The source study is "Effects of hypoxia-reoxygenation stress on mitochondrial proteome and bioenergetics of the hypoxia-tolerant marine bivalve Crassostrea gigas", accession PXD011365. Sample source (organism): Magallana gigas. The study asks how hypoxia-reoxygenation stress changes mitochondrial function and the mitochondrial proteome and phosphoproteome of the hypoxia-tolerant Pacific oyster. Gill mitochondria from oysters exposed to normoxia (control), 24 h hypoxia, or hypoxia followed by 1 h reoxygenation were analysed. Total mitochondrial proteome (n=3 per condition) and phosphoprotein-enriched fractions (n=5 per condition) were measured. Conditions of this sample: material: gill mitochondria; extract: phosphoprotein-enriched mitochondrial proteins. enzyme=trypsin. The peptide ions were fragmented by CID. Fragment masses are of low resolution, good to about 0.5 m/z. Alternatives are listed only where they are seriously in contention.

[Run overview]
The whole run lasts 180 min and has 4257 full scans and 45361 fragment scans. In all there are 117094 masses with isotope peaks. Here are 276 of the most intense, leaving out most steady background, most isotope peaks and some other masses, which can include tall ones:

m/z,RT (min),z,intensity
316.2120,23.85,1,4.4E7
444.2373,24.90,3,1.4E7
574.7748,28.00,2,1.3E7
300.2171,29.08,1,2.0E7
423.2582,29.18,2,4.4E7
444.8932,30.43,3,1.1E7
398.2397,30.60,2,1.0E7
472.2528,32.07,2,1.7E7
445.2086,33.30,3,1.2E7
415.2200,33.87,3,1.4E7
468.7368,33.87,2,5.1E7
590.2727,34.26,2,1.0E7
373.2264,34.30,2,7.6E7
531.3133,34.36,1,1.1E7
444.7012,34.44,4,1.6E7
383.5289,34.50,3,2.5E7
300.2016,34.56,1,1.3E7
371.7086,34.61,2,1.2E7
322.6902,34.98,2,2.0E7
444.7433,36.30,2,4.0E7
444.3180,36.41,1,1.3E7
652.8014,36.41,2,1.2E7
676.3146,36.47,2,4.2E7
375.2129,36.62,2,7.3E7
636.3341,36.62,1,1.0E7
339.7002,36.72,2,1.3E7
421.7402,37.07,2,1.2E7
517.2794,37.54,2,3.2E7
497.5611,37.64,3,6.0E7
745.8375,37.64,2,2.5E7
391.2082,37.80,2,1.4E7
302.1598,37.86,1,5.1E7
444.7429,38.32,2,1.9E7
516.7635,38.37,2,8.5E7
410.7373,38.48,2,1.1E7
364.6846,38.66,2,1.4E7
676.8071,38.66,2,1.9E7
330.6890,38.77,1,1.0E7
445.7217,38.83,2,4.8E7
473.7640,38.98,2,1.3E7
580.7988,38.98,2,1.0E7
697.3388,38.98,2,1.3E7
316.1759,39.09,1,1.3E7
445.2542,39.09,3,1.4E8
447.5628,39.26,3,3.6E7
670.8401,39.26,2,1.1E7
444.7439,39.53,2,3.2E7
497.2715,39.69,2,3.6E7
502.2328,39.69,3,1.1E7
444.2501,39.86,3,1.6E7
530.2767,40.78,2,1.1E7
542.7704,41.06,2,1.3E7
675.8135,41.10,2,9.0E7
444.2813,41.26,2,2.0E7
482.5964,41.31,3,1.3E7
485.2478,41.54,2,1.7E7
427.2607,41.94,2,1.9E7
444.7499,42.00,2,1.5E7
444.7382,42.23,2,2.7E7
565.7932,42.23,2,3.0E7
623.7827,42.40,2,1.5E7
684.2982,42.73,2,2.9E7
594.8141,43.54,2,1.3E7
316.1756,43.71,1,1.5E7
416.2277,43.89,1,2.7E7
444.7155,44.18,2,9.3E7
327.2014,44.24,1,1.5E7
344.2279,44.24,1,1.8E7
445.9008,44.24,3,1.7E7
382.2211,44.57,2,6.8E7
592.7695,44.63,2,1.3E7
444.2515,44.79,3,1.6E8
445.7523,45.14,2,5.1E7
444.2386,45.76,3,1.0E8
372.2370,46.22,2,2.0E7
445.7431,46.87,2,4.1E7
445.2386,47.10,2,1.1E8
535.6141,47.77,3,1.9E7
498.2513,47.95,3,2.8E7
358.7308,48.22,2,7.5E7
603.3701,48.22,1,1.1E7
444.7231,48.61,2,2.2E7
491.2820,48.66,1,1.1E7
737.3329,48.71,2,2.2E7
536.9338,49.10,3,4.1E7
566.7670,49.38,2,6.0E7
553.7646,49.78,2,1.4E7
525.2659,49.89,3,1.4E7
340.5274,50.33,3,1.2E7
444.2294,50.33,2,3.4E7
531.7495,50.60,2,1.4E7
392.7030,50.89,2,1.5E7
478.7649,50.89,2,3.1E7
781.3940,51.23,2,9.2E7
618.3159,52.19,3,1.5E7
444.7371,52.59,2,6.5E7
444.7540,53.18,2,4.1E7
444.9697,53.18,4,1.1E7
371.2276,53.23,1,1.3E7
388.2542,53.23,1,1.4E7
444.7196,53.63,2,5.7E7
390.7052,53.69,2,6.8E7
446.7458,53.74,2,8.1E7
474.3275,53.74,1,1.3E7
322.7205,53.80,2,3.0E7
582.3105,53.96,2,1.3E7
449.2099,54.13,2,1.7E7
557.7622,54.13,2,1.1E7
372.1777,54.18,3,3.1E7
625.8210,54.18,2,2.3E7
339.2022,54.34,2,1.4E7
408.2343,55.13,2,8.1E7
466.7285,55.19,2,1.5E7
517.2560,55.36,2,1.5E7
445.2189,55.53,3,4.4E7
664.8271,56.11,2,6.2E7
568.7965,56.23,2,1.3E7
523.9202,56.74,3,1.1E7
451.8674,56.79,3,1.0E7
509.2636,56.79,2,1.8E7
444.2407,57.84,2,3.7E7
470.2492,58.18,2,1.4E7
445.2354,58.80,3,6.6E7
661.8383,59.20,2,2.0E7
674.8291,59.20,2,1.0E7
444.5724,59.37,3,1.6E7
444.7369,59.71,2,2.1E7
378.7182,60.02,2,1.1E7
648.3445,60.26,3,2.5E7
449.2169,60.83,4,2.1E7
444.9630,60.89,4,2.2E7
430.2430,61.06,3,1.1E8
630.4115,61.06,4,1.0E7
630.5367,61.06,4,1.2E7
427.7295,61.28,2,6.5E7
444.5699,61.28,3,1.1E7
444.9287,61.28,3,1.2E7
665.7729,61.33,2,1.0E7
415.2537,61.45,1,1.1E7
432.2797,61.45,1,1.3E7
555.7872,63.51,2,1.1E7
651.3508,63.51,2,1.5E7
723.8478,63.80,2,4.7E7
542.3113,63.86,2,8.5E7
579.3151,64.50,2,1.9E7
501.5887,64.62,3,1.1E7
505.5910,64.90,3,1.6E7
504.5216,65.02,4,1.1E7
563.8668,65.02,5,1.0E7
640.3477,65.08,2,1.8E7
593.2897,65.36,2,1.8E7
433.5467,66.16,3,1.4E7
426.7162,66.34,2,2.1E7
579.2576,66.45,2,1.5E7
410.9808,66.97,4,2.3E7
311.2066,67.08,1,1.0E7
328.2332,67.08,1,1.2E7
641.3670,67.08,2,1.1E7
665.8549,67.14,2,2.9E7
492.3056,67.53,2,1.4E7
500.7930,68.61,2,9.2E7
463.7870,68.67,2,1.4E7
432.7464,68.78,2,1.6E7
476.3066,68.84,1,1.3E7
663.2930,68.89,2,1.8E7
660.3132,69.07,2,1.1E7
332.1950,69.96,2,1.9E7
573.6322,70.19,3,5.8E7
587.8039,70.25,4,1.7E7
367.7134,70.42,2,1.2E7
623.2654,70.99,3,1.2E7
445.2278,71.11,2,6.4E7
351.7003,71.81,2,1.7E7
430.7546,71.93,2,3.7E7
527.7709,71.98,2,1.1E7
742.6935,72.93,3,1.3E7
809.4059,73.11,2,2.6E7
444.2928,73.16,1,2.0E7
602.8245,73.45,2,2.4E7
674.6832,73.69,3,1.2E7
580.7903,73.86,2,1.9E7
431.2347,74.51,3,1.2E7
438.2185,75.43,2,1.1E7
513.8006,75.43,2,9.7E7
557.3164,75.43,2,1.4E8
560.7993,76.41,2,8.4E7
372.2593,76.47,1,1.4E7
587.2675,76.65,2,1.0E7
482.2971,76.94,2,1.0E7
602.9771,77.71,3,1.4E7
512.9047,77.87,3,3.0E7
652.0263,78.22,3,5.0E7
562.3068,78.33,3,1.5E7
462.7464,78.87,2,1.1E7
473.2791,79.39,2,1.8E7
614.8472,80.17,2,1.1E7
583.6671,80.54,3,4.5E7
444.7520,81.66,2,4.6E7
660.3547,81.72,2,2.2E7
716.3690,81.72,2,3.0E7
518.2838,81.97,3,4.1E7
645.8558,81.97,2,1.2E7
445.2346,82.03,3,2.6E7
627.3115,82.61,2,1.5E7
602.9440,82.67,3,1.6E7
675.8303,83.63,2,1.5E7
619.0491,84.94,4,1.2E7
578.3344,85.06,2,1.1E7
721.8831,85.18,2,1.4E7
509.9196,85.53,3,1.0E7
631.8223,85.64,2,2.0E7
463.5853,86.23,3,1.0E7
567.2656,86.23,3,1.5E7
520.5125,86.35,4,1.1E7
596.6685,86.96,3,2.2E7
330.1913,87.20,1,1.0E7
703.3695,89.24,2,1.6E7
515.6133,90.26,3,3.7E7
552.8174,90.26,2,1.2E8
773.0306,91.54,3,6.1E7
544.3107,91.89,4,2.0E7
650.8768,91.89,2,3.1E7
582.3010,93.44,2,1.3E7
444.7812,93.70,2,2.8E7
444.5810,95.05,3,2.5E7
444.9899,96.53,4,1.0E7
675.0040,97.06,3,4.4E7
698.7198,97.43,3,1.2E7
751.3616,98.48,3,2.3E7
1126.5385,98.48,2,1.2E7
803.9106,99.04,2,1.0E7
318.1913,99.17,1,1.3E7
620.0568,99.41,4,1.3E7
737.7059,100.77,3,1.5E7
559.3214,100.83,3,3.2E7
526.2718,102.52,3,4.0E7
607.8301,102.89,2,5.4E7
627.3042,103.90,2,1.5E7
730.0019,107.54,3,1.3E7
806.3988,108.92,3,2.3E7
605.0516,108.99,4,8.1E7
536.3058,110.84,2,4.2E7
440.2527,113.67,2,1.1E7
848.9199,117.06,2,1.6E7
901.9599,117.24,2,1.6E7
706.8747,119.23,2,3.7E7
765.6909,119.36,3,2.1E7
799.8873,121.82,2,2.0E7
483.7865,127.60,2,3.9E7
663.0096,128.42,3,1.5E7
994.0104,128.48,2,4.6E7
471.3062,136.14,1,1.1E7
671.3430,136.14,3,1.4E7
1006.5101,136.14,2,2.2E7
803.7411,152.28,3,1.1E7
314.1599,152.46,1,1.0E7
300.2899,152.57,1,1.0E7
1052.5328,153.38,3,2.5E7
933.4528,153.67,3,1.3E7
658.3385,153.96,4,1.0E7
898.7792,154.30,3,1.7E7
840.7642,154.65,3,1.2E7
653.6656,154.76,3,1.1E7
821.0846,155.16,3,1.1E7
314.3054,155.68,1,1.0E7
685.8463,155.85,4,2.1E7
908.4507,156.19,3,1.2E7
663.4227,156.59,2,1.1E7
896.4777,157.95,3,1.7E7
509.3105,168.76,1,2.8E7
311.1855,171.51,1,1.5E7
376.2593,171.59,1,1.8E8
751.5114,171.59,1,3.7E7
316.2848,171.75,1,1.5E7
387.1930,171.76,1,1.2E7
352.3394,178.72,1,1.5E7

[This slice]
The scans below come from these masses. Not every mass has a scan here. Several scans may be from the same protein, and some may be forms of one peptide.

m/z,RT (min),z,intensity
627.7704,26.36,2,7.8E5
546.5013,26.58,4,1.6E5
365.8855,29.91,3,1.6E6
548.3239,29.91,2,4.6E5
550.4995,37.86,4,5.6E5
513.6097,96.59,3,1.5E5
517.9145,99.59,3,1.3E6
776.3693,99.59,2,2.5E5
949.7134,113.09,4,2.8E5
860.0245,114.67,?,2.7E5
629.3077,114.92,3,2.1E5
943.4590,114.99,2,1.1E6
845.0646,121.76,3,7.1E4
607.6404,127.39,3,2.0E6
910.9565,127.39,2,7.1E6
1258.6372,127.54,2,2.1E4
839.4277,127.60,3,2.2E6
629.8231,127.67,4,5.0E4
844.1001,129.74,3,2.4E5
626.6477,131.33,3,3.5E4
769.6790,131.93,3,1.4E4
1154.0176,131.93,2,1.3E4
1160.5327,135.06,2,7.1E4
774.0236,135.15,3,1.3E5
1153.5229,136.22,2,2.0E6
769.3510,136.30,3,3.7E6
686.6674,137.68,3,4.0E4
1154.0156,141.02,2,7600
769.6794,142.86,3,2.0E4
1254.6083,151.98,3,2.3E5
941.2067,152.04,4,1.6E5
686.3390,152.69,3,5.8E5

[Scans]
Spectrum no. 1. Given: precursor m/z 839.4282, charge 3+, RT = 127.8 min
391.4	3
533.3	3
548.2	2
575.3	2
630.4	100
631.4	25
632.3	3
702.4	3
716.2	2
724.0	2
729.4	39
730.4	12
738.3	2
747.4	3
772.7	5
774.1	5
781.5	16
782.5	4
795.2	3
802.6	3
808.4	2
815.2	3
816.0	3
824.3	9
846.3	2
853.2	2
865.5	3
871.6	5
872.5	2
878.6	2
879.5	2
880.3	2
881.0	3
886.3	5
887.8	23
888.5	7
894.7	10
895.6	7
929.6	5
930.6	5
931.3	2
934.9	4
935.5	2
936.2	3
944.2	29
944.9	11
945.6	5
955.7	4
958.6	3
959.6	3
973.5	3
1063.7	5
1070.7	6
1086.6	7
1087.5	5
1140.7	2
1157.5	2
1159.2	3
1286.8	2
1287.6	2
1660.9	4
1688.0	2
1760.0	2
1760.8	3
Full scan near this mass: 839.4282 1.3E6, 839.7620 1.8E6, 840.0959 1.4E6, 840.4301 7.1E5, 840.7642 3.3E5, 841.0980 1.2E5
Identified fragments: 391.4: y3, 533.3: y5, 575.3: b5, 630.4: y6, 631.4: y6 M+1, 724.0: b13++, 729.4: y7, 730.4: y7 M+1, 747.4: b7, 781.5: b14++, 894.7: b16++, 944.2: b17++, 945.6: a9, 955.7: y9, 973.5: b9, 1063.7: b20++, 1070.7: y10, 1086.6: b10, 1087.5: b10 M+1, 1157.5: b11, 1159.2: y21++, 1286.8: b12
Matches:
1. AKPYDGDLLLAEC(cam)DILVPAASER (99%)

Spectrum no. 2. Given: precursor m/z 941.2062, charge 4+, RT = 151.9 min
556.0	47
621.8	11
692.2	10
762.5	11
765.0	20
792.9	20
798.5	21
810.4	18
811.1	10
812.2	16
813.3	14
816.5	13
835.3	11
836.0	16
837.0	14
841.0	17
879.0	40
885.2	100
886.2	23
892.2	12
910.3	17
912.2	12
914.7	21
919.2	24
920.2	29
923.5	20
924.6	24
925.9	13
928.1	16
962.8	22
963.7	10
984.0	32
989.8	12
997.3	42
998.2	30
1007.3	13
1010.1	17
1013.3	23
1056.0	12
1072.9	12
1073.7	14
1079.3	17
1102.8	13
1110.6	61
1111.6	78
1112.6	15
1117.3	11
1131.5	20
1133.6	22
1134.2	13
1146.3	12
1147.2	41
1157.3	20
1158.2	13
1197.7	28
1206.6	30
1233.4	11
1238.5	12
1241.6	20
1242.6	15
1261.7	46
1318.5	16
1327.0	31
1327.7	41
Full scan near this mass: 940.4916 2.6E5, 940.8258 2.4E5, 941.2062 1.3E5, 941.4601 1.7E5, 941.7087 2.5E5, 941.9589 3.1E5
Identified fragments: 885.2: y9, 886.2: y9 M+1, 1013.3: y10, 1110.6: y11, 1146.3: b21++, 1241.6: y12, 1242.6: y12 M+1, 1318.5: y25++, 1327.0: b24++
Matches:
1. (pyro)-QMPVHYGSQDLHFVTISSPLATQMPQASGAAYAFK (90%)

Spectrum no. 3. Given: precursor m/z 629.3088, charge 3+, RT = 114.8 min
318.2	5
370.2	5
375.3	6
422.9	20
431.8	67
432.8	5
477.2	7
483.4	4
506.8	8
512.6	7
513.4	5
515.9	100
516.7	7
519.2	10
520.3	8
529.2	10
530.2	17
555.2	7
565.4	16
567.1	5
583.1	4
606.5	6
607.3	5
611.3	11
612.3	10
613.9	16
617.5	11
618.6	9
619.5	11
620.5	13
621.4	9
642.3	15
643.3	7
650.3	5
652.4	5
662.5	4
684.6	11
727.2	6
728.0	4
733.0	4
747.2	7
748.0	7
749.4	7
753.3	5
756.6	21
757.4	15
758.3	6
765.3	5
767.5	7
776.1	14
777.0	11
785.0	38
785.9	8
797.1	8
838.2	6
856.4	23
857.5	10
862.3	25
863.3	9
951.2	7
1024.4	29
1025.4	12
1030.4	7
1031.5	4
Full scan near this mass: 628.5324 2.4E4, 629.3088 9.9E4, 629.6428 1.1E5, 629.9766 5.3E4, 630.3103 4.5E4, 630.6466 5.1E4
Identified fragments: 318.2: b3, 375.3: b4, 431.8: y8++, 477.2: b10++, 506.8: y10-H2O++, 515.9: y10++, 519.2: y5, 529.2: b6, 565.4: y11++, 613.9: y12-H2O++, 642.3: b7, 643.3: b7 M+1, 650.3: y6, 684.6: b14++, 756.6: y15++, 765.3: y7, 785.0: y16++, 856.4: b9, 857.5: b9 M+1, 862.3: y8, 863.3: y8 M+1, 1024.4: b11, 1025.4: b11 M+1, 1030.4: y10, 1031.5: y10 M+1
Matches:
1. GFIGPGIDVPAPDMGTGER (99%)

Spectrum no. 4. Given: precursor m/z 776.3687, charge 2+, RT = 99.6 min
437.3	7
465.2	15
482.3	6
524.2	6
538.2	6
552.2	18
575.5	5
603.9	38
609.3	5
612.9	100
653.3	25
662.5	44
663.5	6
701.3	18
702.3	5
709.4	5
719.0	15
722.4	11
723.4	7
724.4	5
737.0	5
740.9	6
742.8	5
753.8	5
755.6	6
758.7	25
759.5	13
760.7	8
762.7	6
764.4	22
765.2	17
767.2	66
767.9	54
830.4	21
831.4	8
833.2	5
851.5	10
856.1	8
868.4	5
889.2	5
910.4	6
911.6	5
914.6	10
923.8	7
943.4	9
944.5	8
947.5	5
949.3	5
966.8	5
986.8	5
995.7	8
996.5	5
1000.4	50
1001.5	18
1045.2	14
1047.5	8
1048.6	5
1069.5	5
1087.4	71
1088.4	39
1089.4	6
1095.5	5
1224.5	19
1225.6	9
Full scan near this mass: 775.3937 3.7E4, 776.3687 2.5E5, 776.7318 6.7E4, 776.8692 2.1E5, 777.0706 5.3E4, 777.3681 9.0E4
Identified fragments: 465.2: b4, 524.2: a5, 538.2: y4, 552.2: b5, 603.9: y10-H2O++, 609.3: b6, 612.9: y10++, 653.3: y11-H2O++, 662.5: y11++, 701.3: y5, 702.3: y5 M+1, 719.0: y12++, 722.4: b7, 723.4: b7 M+1, 767.2: parent-H2O++, 830.4: y6, 831.4: y6 M+1, 851.5: b8, 943.4: y7, 1000.4: y8, 1001.5: y8 M+1, 1069.5: y9-H2O, 1087.4: y9, 1088.4: y9 M+1, 1224.5: y10, 1225.6: y10 M+1
Matches:
1. DIVHSGLEYTMMR (99%)

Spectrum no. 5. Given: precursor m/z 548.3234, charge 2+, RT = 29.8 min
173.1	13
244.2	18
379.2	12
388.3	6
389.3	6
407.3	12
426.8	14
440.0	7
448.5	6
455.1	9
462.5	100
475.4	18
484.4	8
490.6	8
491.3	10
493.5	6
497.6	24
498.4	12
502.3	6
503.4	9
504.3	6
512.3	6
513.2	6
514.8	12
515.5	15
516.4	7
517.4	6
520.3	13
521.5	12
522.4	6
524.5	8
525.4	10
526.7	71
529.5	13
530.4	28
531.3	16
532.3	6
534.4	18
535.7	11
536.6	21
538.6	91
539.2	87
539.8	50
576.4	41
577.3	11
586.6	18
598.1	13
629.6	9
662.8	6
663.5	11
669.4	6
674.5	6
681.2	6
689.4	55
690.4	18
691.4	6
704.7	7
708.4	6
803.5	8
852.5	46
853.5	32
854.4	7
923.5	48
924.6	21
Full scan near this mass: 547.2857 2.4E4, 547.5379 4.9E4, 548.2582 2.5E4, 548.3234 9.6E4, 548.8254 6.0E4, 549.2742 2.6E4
Identified fragments: 173.1: b2, 244.2: b3, 379.2: a4, 388.3: y3, 389.3: b4-H2O, 407.3: b4, 426.8: y7++, 462.5: y8++, 475.4: y4, 502.3: b5-H2O, 520.3: b5, 539.2: parent-H2O++, 576.4: y5, 577.3: y5 M+1, 689.4: y6, 690.4: y6 M+1, 708.4: b7, 803.5: b8-H2O, 852.5: y7, 853.5: y7 M+1, 923.5: y8, 924.6: y8 M+1
Matches:
1. TAAYITSIKK (99%)

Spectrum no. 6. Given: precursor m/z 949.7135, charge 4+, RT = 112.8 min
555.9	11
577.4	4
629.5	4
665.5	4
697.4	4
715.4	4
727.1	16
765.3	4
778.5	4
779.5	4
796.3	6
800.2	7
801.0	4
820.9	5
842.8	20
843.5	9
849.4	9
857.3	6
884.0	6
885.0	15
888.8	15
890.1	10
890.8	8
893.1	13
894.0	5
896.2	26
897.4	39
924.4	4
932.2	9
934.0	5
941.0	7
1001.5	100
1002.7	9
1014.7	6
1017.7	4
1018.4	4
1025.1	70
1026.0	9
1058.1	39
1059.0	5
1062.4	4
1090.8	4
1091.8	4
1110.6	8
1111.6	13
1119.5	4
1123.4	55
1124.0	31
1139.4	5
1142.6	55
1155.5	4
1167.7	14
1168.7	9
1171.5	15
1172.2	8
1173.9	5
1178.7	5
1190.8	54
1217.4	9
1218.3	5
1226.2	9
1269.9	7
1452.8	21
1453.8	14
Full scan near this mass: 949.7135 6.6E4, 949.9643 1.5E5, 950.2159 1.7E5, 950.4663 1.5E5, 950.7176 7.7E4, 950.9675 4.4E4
Identified fragments: 555.9: y11++, 697.4: b12++, 779.5: y15++, 1014.7: b18++, 1110.6: y11
Matches:
1. QMPVHYGSQDLHFVTISSPLATQM(ox)PQASGAAYAFK picked at isotope +1 (50%)
2. none of these (50%)

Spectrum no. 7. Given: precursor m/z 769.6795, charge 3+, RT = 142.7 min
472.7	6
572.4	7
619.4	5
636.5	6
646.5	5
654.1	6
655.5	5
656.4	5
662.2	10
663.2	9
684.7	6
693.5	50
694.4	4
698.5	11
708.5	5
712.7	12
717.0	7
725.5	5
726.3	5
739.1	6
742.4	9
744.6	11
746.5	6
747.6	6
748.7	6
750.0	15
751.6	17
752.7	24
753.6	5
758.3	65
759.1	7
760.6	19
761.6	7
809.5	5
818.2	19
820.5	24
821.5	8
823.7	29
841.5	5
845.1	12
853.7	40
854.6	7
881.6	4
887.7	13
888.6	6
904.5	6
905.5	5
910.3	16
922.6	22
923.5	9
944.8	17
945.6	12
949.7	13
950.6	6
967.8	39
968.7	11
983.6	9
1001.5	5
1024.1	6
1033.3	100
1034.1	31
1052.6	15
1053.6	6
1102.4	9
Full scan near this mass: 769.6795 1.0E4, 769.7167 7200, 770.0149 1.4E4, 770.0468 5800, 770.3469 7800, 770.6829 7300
Identified fragments: 572.4: y10++, 662.2: b6, 693.5: y12++, 744.6: b12++, 750.0: y13++, 809.5: b7, 820.5: y8, 823.7: y14++, 887.7: y15++, 904.5: b8-H2O, 922.6: b8, 923.5: b8 M+1, 944.8: y16++, 983.6: y9, 1001.5: y17++, 1052.6: b18++
Matches:
1. GFTLDQFINQC(cam)YGN(deam)TEDVGK (95%)

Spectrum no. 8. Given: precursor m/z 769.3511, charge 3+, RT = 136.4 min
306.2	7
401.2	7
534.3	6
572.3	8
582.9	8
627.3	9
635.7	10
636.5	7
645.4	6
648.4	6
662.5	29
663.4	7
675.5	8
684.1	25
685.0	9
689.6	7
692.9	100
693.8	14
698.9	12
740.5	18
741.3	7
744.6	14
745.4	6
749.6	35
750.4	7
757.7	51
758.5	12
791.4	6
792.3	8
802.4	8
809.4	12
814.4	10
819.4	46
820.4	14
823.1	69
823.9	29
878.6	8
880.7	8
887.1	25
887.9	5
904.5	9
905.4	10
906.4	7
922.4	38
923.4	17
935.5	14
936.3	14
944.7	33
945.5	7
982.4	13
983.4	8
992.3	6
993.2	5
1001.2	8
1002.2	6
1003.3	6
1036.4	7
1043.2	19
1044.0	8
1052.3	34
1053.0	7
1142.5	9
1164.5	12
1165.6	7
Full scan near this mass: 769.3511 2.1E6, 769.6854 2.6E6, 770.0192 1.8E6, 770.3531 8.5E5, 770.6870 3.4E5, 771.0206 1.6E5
Relative to scan 7, this peptide measures about 0.99 Da lighter. Shared peaks include scan 7's b6, b7, b8, b12++, b18++, y13++ and y17++.
Identified fragments: 306.2: b3, 534.3: b5, 582.9: b10++, 635.7: y11++, 648.4: y6, 662.5: b6, 663.4: b6 M+1, 692.9: y12++, 740.5: y13-H2O++, 744.6: b12++, 749.6: y13++, 791.4: b7-H2O, 792.3: b7-NH3, 802.4: y8-NH3, 809.4: b7, 819.4: y8, 820.4: y8 M+1, 823.1: y14++, 887.1: y15++, 904.5: b8-H2O, 905.4: b8-NH3, 906.4: b8-NH3 M+1, 922.4: b8, 923.4: b8 M+1, 935.5: y16-H2O++, 944.7: y16++ or b16++, 982.4: y9, 983.4: y9 M+1, 1001.2: y17++, 1036.4: b9, 1043.2: b18-H2O++ or y18-NH3++, 1052.3: b18++, 1142.5: y10, 1164.5: b10, 1165.6: b10 M+1
Matches:
1. GFTLDQFINQC(cam)YGNTEDVGK (99%)

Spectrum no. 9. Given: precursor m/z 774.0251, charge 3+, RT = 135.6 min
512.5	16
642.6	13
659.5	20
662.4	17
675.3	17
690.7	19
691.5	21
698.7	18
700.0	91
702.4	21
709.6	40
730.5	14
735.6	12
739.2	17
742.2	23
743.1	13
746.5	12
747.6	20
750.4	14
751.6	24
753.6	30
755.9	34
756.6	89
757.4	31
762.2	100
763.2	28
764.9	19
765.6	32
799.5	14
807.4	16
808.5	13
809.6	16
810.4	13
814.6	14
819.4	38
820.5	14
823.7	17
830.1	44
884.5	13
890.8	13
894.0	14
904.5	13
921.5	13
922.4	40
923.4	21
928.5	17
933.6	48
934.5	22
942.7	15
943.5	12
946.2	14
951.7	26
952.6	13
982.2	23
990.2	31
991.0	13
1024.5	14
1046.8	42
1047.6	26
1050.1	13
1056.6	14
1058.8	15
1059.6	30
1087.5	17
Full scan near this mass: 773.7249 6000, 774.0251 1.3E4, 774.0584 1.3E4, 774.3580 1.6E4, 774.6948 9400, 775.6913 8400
Against scan 8, the neutral mass is about 14.02 Da heavier. Recurring here: scan 8's b6, b8, y8 and y9. Moved by the same mass, divided by the ion's charge: that scan's y12++ to 700.0, y13++ to 756.6, y14++ to 830.1, y15++ to 894.0.
Identified fragments: 662.4: b6, 700.0: y12++, 756.6: y13++, 762.2: y7, 763.2: y7 M+1, 819.4: y8, 820.5: y8 M+1, 830.1: y14++, 894.0: y15++, 922.4: b8, 923.4: b8 M+1, 951.7: y16++ or b16++, 982.2: y9, 1058.8: b18++ or y18++, 1087.5: b19++
Matches:
1. GFTLDQFINQC(pam)YGNTEDVGK (70%)
2. none of these (30%)

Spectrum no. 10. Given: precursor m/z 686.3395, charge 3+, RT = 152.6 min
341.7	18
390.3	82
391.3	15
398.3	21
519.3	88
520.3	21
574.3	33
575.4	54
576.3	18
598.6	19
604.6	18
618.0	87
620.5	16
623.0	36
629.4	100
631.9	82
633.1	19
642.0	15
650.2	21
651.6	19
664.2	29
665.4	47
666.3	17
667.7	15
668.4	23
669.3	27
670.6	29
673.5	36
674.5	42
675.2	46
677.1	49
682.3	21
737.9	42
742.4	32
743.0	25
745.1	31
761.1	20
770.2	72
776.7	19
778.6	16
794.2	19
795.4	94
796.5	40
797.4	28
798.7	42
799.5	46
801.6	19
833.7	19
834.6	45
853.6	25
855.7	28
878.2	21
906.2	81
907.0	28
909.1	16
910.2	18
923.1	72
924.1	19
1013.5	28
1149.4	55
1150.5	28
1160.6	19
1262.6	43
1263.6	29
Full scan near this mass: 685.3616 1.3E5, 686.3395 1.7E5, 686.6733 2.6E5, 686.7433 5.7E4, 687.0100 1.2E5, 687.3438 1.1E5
Identified fragments: 341.7: y5++, 390.3: y3, 391.3: y3 M+1, 398.3: y6++, 519.3: y4, 520.3: y4 M+1, 574.3: b5, 575.4: b10++, 604.6: y15+++, 631.9: b11++, 642.0: y10++, 682.3: y5, 742.4: y12++, 761.1: b13-H2O++, 770.2: b13++, 795.4: y6, 796.5: y6 M+1, 798.7: y13++, 834.6: b14++, 855.7: y14++, 878.2: b15++, 906.2: y15++, 1149.4: b10, 1150.5: b10 M+1, 1262.6: b11, 1263.6: b11 M+1
Matches:
1. DMTLLNSMDKILYESQR (99%)

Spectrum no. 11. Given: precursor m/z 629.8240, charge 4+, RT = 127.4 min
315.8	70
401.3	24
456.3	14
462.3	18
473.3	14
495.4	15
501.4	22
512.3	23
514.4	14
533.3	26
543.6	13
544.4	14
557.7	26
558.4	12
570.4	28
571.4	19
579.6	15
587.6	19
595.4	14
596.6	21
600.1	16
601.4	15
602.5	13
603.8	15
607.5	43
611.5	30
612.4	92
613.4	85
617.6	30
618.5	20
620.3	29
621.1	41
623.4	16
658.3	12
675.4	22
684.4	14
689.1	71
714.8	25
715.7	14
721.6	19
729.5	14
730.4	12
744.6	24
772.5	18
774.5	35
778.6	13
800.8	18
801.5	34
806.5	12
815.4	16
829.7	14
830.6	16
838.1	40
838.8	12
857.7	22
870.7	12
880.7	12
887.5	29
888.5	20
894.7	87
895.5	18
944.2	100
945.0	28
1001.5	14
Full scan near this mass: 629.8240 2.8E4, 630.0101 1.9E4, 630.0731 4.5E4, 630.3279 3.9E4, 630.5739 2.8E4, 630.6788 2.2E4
Same neutral mass as scan 1, at another charge and at about the same time. Shared peaks include that scan's b16++, b17++, y5 and y7.
Identified fragments: 315.8: y6++, 462.3: y4, 533.3: y5, 579.6: b11++, 729.5: y7, 772.5: y14++ or b14-H2O++, 838.1: b15++, 894.7: b16++, 944.2: b17++
Matches:
1. AKPYDGDLLLAEC(cam)DILVPAASER (90%)

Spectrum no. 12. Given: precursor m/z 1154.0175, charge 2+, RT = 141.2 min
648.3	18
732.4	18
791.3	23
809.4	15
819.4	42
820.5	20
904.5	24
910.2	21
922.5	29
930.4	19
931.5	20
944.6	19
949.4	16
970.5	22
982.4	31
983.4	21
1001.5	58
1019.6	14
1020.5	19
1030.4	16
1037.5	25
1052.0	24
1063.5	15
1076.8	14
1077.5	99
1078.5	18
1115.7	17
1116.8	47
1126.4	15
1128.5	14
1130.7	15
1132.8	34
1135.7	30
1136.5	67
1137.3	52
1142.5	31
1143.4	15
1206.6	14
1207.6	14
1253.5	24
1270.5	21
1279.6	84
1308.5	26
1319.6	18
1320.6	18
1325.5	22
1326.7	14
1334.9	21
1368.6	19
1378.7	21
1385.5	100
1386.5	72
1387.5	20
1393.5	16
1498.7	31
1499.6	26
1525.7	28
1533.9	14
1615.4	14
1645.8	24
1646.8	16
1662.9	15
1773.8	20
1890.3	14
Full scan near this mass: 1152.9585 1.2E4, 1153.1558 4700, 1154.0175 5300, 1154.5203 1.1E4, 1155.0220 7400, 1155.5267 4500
The same neutral mass as scan 7, in a different charge state, but 2 min earlier. A modification may sit on another residue here, which would move the fragments between the two sites. Recurring here: scan 7's b7, b8 and y17++.
Identified fragments: 648.3: y6, 791.3: b7-H2O, 809.4: b7, 819.4: y8, 820.5: y8 M+1, 904.5: b8-H2O, 922.5: b8, 982.4: y9, 983.4: y9 M+1, 1001.5: y17++, 1020.5: b9-NH3, 1037.5: b9, 1052.0: y18++, 1142.5: y10, 1143.4: y10 M+1, 1253.5: y11-NH3, 1270.5: y11, 1308.5: b11-NH3, 1325.5: b11, 1326.7: b11 M+1, 1385.5: y12, 1386.5: y12 M+1, 1498.7: y13, 1499.6: y13 M+1, 1645.8: y14, 1646.8: y14 M+1, 1773.8: y15
Matches:
1. GFTLDQFIN(deam)QC(cam)YGNTEDVGK (99%)

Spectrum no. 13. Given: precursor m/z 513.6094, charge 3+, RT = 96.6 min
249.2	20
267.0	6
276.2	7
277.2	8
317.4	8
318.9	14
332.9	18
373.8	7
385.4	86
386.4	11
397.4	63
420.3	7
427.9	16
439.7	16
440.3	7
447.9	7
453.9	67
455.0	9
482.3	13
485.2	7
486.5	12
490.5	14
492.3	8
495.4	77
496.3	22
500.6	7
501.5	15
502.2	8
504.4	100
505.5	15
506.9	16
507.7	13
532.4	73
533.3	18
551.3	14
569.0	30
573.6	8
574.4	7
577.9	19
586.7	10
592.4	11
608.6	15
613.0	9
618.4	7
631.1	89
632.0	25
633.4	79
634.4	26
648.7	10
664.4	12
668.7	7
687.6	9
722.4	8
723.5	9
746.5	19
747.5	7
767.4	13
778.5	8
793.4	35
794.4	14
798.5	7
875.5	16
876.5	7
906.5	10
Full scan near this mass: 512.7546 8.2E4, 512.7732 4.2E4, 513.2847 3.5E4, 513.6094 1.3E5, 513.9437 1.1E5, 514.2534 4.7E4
Identified fragments: 276.2: b5++, 317.4: y5++, 332.9: b6++, 373.8: y6++, 385.4: y3, 386.4: y3 M+1, 397.4: b7++, 420.3: b4, 453.9: b8++, 504.4: b9++, 532.4: y4, 533.3: y4 M+1, 551.3: b5, 569.0: b10-H2O++, 577.9: b10++, 633.4: y5, 634.4: y5 M+1, 664.4: b6, 746.5: y6, 747.5: y6 M+1, 793.4: b7, 794.4: b7 M+1, 875.5: y7, 876.5: y7 M+1, 906.5: b8
Matches:
1. PANHMIEITFPIR (99%)

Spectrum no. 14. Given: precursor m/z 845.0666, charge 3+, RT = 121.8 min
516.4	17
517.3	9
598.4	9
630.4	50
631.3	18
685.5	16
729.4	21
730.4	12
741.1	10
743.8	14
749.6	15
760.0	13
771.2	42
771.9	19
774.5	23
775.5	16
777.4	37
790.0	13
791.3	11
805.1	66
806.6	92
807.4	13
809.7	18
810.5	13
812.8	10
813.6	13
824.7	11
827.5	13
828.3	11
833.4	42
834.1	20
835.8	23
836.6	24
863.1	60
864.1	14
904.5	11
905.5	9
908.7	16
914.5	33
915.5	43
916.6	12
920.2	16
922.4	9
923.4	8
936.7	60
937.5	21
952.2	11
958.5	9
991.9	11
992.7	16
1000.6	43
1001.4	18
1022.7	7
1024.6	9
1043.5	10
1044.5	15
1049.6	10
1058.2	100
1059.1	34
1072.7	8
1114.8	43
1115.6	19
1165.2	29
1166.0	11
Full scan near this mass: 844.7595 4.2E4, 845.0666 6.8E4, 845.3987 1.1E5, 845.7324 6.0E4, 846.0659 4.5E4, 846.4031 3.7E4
Compared with scan 8, this peptide measures about 227.15 Da heavier. Recurring here: that scan's b8. Moved by the same mass, divided by the ion's charge: that scan's y11++ to 749.6 (y13++ here), y12++ to 806.6 (y14++ here), y13++ to 863.1 (y15++ here), y14++ to 936.7 (y16++ here), y15++ to 1000.6 (y17++ here).
Identified fragments: 516.4: y5, 598.4: y11++, 685.5: y12++, 749.6: y13++, 777.4: y20+++, 791.3: b7-H2O, 806.6: y14++, 863.1: y15++, 904.5: b8-H2O, 922.4: b8, 936.7: y16++, 952.2: b16++, 1000.6: y17++, 1058.2: y18++, 1114.8: y19++, 1165.2: y20++
Matches:
1. GFTLDQFINQC(pam)YGNTEDVGKGR (85%)
2. none of these (15%)

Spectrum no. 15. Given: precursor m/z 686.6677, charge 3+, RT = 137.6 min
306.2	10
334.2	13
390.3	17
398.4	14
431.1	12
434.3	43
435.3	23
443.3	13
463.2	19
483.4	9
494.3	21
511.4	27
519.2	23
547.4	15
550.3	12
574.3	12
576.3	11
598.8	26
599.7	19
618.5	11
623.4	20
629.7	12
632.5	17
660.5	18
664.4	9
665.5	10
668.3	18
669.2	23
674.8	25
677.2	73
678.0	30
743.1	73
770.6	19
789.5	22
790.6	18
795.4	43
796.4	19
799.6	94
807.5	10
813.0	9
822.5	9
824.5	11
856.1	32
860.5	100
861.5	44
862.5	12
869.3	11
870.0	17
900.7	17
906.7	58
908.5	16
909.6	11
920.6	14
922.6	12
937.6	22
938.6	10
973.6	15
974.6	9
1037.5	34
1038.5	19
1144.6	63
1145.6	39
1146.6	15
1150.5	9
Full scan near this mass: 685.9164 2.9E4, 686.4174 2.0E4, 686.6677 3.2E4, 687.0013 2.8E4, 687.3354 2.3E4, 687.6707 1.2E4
Compared with scan 10, this peptide measures about 0.98 Da heavier. Recurring here: that scan's b5, b13++, y3, y4, y6, y6++, y14++ and y15++.
Identified fragments: 390.3: y3, 398.4: y6++, 443.3: b4-H2O, 519.2: y4, 574.3: b5, 623.4: b11-H2O++, 632.5: b11++, 664.4: y5-H2O, 743.1: y12++, 770.6: b13++, 795.4: y6, 796.4: y6 M+1, 799.6: y13++, 856.1: y14++, 906.7: y15++, 908.5: y7, 909.6: y7 M+1, 1150.5: b10
Matches:
1. DMTLLN(deam)SMDKILYESQR (90%)

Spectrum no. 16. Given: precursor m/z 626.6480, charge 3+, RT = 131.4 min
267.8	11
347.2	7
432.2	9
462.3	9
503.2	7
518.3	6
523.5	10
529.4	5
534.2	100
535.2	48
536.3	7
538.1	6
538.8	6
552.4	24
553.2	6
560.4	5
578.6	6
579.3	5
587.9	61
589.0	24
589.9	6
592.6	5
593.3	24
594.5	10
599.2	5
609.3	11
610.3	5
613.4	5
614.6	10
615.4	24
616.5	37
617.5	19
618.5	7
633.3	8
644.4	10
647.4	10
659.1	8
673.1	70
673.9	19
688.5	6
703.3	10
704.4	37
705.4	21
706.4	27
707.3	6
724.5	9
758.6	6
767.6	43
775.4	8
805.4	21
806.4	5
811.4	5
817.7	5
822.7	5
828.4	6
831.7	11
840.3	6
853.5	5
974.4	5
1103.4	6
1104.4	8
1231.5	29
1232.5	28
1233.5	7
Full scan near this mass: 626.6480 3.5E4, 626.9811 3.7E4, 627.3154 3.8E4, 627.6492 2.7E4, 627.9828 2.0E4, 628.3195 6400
Identified fragments: none
Matches: unknown

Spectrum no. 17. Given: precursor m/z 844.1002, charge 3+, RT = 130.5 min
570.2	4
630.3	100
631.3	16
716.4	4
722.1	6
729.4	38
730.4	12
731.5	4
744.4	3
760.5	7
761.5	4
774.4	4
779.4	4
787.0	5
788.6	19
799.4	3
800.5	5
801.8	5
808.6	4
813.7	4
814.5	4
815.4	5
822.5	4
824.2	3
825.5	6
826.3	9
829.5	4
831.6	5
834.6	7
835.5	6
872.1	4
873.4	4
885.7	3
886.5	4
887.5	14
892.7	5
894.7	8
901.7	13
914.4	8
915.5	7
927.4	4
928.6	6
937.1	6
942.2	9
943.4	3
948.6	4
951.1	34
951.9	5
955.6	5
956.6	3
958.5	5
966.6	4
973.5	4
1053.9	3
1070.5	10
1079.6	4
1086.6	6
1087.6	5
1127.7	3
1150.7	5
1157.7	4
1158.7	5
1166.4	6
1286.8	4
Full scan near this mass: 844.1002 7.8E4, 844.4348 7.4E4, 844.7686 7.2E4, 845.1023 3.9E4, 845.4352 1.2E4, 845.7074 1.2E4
Compared with scan 11, this peptide measures about 14.01 Da heavier. The peaks in common include that scan's y7. Shifted by that mass, divided by the ion's charge: that scan's b16++ to 901.7, b17++ to 951.1.
Identified fragments: 630.3: y6, 631.3: y6 M+1, 729.4: y7, 730.4: y7 M+1, 788.6: b14++, 901.7: b16++, 942.2: b17-H2O++, 951.1: b17++, 955.6: y9, 956.6: y9 M+1, 973.5: b9, 1070.5: y10, 1086.6: b10, 1087.6: b10 M+1, 1157.7: b11, 1286.8: b12
Matches:
1. AKPYDGDLLLAEC(pam)DILVPAASER (70%)
2. none of these (30%)

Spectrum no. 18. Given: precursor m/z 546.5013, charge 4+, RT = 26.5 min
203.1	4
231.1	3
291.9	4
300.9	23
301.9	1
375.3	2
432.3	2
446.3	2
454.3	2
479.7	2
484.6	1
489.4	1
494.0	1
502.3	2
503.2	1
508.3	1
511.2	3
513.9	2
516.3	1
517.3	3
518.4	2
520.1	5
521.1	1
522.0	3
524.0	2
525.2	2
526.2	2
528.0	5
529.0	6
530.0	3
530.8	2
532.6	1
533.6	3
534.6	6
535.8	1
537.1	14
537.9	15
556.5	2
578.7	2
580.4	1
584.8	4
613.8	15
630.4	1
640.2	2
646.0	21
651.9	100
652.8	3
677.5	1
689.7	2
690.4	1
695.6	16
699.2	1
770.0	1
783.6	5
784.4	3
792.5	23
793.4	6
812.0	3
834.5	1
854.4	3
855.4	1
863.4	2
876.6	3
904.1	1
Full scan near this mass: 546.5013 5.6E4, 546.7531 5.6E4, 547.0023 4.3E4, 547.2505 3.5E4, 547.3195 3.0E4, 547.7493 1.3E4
Identified fragments: 203.1: a2, 231.1: b2, 300.9: y5++, 375.3: y3, 613.8: y16+++, 651.9: y17+++, 695.6: y18+++, 792.5: b14++, 812.0: y14++, 876.6: y15++
Matches:
1. VMNSEGEM(ox)TEKSEDPKIDK (98%)

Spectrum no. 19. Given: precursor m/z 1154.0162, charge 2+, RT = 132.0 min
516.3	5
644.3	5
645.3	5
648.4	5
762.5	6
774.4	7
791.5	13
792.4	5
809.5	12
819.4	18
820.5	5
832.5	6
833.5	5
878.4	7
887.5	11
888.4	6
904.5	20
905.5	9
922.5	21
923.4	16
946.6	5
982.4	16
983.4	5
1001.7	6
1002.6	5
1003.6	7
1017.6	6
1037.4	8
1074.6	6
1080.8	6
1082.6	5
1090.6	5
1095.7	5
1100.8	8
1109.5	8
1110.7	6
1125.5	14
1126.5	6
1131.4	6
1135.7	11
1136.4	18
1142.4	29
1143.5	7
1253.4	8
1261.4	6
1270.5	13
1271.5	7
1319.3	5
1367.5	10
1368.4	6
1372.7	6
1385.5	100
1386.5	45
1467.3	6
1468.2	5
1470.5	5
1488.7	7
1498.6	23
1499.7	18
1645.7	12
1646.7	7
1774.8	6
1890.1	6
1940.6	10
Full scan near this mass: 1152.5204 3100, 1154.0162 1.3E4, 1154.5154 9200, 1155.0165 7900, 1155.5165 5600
Same neutral mass as scan 7, at another charge, but 11 min earlier. A modification may sit on another residue here, which would move the fragments between the two sites. The peaks in common include that scan's b7, b8 and y15++.
Identified fragments: 516.3: b5-H2O, 644.3: b6-H2O, 648.4: y6, 762.5: y7, 791.5: b7-H2O, 809.5: b7, 819.4: y8, 820.5: y8 M+1, 878.4: y15-H2O++, 887.5: y15++, 904.5: b8-H2O, 922.5: b8, 923.4: b8 M+1, 982.4: y9, 983.4: y9 M+1, 1037.4: b9, 1125.5: y19++ or y10-NH3, 1142.4: y10, 1143.5: y10 M+1, 1253.4: y11-NH3, 1270.5: y11, 1271.5: y11 M+1, 1367.5: y12-H2O, 1385.5: y12, 1386.5: y12 M+1, 1488.7: b12, 1498.6: y13, 1499.7: y13 M+1, 1645.7: y14, 1646.7: y14 M+1
Matches:
1. GFTLDQFIN(deam)QC(cam)YGNTEDVGK (95%)

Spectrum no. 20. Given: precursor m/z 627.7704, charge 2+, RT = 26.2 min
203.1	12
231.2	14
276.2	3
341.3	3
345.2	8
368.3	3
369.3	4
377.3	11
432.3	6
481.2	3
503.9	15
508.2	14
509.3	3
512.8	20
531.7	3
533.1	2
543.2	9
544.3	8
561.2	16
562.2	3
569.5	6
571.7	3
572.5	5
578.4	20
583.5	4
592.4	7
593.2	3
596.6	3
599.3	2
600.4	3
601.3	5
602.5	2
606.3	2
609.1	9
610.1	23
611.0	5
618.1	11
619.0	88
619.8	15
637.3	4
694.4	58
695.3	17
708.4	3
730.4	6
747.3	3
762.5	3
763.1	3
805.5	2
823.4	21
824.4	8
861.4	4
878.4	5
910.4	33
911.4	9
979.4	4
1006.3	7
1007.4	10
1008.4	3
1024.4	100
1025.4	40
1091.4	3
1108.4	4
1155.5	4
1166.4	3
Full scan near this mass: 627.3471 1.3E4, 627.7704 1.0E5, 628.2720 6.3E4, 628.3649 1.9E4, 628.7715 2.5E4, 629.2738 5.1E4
Identified fragments: 203.1: a2, 231.2: b2, 276.2: y2, 345.2: b3, 377.3: y3, 432.3: b4, 503.9: y9-H2O++, 508.2: y4, 509.3: y4 M+1, 512.8: y9++, 543.2: b5-H2O, 561.2: b5, 562.2: b5 M+1, 578.4: y10++, 601.3: b6-NH3, 602.5: b6-NH3 M+1, 619.0: parent-H2O++, 637.3: y5, 694.4: y6, 695.3: y6 M+1, 730.4: b7-NH3, 747.3: b7, 823.4: y7, 824.4: y7 M+1, 861.4: b8-NH3, 878.4: b8, 910.4: y8, 911.4: y8 M+1, 979.4: b9, 1006.3: y9-H2O, 1007.4: y9-NH3, 1008.4: y9-NH3 M+1, 1024.4: y9, 1025.4: y9 M+1, 1091.4: b10-NH3, 1108.4: b10, 1155.5: y10
Matches:
1. VMNSEGEMTEK (99%)

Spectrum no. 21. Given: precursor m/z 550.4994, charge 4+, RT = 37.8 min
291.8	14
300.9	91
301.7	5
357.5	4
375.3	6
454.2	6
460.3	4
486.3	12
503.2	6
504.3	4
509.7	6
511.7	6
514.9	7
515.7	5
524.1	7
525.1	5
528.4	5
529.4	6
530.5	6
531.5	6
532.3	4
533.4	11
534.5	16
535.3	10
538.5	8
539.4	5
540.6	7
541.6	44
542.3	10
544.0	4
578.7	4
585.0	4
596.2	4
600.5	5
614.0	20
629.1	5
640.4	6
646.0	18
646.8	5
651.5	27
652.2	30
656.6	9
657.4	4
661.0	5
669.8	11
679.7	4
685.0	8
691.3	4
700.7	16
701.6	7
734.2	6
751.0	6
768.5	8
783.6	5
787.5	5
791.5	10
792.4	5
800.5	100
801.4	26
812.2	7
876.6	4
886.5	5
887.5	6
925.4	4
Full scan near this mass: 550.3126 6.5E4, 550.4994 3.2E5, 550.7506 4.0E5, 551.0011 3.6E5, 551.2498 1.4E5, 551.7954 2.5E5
Relative to scan 18, the neutral mass is about 15.99 Da heavier. The peaks in common include that scan's y3, y5++ and y16+++. Moved by the same mass, divided by the ion's charge: that scan's b14++ to 800.5, y18+++ to 700.7.
Identified fragments: 300.9: y5++, 375.3: y3, 486.3: y4-NH3, 503.2: y4, 541.6: y14+++, 600.5: y5, 614.0: y16+++, 700.7: y18+++, 791.5: b14-H2O++, 800.5: b14++
Matches:
1. VM(ox)NSEGEM(ox)TEKSEDPKIDK (99%)

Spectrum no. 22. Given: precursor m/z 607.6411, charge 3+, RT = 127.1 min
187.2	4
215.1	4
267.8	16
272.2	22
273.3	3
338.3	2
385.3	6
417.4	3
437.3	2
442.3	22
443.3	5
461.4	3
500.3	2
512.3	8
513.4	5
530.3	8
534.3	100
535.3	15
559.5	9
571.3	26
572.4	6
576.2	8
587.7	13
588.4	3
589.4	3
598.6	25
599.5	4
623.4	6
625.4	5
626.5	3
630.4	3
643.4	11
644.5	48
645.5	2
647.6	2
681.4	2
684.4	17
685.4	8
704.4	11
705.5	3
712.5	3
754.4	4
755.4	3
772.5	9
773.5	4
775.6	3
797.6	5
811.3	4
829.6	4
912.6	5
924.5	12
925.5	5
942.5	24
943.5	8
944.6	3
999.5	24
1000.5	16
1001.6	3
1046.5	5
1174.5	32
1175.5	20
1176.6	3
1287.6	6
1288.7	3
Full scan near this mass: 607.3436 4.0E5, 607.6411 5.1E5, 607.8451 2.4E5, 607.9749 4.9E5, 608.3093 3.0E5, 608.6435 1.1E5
Identified fragments: 267.8: y4++, 338.3: y2, 437.3: y3, 461.4: b4, 534.3: y4, 535.3: y4 M+1, 559.5: b10++, 576.2: b5, 587.7: b11++, 623.4: y11++, 630.4: y5-NH3, 644.5: b12++, 647.6: y5, 704.4: y6, 705.5: y6 M+1, 775.6: y7, 1046.5: b9, 1174.5: b11, 1175.5: b11 M+1, 1287.6: b12, 1288.7: b12 M+1
Matches:
1. LSFLDPDEEAGIPVYR (99%)

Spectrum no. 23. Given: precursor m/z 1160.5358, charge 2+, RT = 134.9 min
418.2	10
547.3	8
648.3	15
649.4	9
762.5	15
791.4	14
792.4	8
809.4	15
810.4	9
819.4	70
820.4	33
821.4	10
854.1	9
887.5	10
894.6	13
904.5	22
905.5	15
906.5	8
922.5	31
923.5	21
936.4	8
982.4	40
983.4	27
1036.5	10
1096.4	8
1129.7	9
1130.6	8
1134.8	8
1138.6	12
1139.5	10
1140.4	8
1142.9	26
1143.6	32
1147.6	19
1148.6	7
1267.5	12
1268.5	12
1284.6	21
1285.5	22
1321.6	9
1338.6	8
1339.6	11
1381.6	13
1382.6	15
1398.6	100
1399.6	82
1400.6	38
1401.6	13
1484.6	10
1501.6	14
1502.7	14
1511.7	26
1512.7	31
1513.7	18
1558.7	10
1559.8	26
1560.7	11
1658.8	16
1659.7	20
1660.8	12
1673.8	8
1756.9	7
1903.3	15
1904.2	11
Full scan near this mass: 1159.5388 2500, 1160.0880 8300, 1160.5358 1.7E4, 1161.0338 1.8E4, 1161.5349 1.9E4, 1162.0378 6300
Against scan 8, this peptide measures about 14.03 Da heavier. Shared peaks include that scan's b7, b8, b9, y6, y8 and y9.
Identified fragments: 418.2: y4, 547.3: y5, 648.3: y6, 762.5: y7, 791.4: b7-H2O, 809.4: b7, 810.4: b7 M+1, 819.4: y8, 820.4: y8 M+1, 904.5: b8-H2O, 922.5: b8, 923.5: b8 M+1, 982.4: y9, 983.4: y9 M+1, 1036.5: b9, 1147.6: b10-NH3, 1148.6: b10-NH3 M+1, 1267.5: y11-NH3, 1268.5: y11-NH3 M+1, 1284.6: y11, 1321.6: b11-NH3, 1338.6: b11, 1381.6: y12-NH3, 1398.6: y12, 1399.6: y12 M+1, 1484.6: b12-NH3, 1501.6: b12, 1502.7: b12 M+1, 1511.7: y13, 1512.7: y13 M+1, 1558.7: b13, 1658.8: y14, 1659.7: y14 M+1, 1756.9: b15-NH3
Matches:
1. GFTLDQFINQC(pam)YGNTEDVGK (75%)
2. none of these (25%)

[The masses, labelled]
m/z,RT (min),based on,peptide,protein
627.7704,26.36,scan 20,VMNSEGEMTEK,2-oxoisovalerate dehydrogenase subunit alpha (K1S4J4)
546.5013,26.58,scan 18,VMNSEGEM(ox)TEKSEDPKIDK,2-oxoisovalerate dehydrogenase subunit alpha (K1S4J4)
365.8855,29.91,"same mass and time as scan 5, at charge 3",TAAYITSIKK,glutamate dehydrogenase [NAD(P)(+)] (K1QRQ2)
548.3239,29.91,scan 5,TAAYITSIKK,glutamate dehydrogenase [NAD(P)(+)] (K1QRQ2)
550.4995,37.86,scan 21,VM(ox)NSEGEM(ox)TEKSEDPKIDK,2-oxoisovalerate dehydrogenase subunit alpha (K1S4J4)
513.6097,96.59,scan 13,PANHMIEITFPIR,glutamate dehydrogenase [NAD(P)(+)] (K1QRQ2)
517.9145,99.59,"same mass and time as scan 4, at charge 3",DIVHSGLEYTMMR,glutamate dehydrogenase [NAD(P)(+)] (K1QRQ2)
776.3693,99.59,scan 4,DIVHSGLEYTMMR,glutamate dehydrogenase [NAD(P)(+)] (K1QRQ2)
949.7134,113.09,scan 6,QMPVHYGSQDLHFVTISSPLATQM(ox)PQASGAAYAFK picked at isotope +1 (uncertain),"2-oxoisovalerate dehydrogenase subunit alpha (K1S4J4), if the peptide is right"
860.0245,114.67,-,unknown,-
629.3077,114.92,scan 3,GFIGPGIDVPAPDMGTGER,glutamate dehydrogenase [NAD(P)(+)] (K1QRQ2)
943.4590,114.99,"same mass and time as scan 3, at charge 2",GFIGPGIDVPAPDMGTGER,glutamate dehydrogenase [NAD(P)(+)] (K1QRQ2)
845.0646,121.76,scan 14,GFTLDQFINQC(pam)YGNTEDVGKGR,2-oxoisovalerate dehydrogenase subunit alpha (K1S4J4)
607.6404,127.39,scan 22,LSFLDPDEEAGIPVYR,2-oxoisovalerate dehydrogenase subunit alpha (K1S4J4)
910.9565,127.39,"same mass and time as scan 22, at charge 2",LSFLDPDEEAGIPVYR,2-oxoisovalerate dehydrogenase subunit alpha (K1S4J4)
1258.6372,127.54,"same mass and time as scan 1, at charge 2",AKPYDGDLLLAEC(cam)DILVPAASER,glutamate dehydrogenase [NAD(P)(+)] (K1QRQ2)
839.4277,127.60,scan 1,AKPYDGDLLLAEC(cam)DILVPAASER,glutamate dehydrogenase [NAD(P)(+)] (K1QRQ2)
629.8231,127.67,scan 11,AKPYDGDLLLAEC(cam)DILVPAASER,glutamate dehydrogenase [NAD(P)(+)] (K1QRQ2)
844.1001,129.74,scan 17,AKPYDGDLLLAEC(pam)DILVPAASER (uncertain),"glutamate dehydrogenase [NAD(P)(+)] (K1QRQ2), if the peptide is right"
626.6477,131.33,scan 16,unknown,-
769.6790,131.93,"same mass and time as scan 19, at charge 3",GFTLDQFIN(deam)QC(cam)YGNTEDVGK,2-oxoisovalerate dehydrogenase subunit alpha (K1S4J4)
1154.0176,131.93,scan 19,GFTLDQFIN(deam)QC(cam)YGNTEDVGK,2-oxoisovalerate dehydrogenase subunit alpha (K1S4J4)
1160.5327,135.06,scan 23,GFTLDQFINQC(pam)YGNTEDVGK (uncertain),"2-oxoisovalerate dehydrogenase subunit alpha (K1S4J4), if the peptide is right"
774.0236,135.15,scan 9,GFTLDQFINQC(pam)YGNTEDVGK (uncertain),"2-oxoisovalerate dehydrogenase subunit alpha (K1S4J4), if the peptide is right"
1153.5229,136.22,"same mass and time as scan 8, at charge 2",GFTLDQFINQC(cam)YGNTEDVGK,2-oxoisovalerate dehydrogenase subunit alpha (K1S4J4)
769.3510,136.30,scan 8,GFTLDQFINQC(cam)YGNTEDVGK,2-oxoisovalerate dehydrogenase subunit alpha (K1S4J4)
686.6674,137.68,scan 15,DMTLLN(deam)SMDKILYESQR,2-oxoisovalerate dehydrogenase subunit alpha (K1S4J4)
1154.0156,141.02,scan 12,GFTLDQFIN(deam)QC(cam)YGNTEDVGK,2-oxoisovalerate dehydrogenase subunit alpha (K1S4J4)
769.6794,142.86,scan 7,GFTLDQFINQC(cam)YGN(deam)TEDVGK,2-oxoisovalerate dehydrogenase subunit alpha (K1S4J4)
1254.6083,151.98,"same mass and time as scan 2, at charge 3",(pyro)-QMPVHYGSQDLHFVTISSPLATQMPQASGAAYAFK,2-oxoisovalerate dehydrogenase subunit alpha (K1S4J4)
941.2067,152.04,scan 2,(pyro)-QMPVHYGSQDLHFVTISSPLATQMPQASGAAYAFK,2-oxoisovalerate dehydrogenase subunit alpha (K1S4J4)
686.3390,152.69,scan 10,DMTLLNSMDKILYESQR,2-oxoisovalerate dehydrogenase subunit alpha (K1S4J4)

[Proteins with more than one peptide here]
- Scans 1, 3, 4, 5, 11 and 13: 5 peptides of glutamate dehydrogenase [NAD(P)(+)] (CGI_10017227, K1QRQ2, Magallana gigas). These scans cover residues 94-106, 196-214, 347-369, 488-500 and 520-529 of its 542 residues. Scan 17 may belong here too.
- Scans 2, 7, 8, 10, 12, 14, 15, 18, 19, 20, 21 and 22: 7 peptides of 2-oxoisovalerate dehydrogenase subunit alpha (CGI_10024793, K1S4J4, Magallana gigas). These scans cover residues 52-86, 95-111 and 155-211 of its 435 residues. Scans 6, 9 and 23 may belong here too.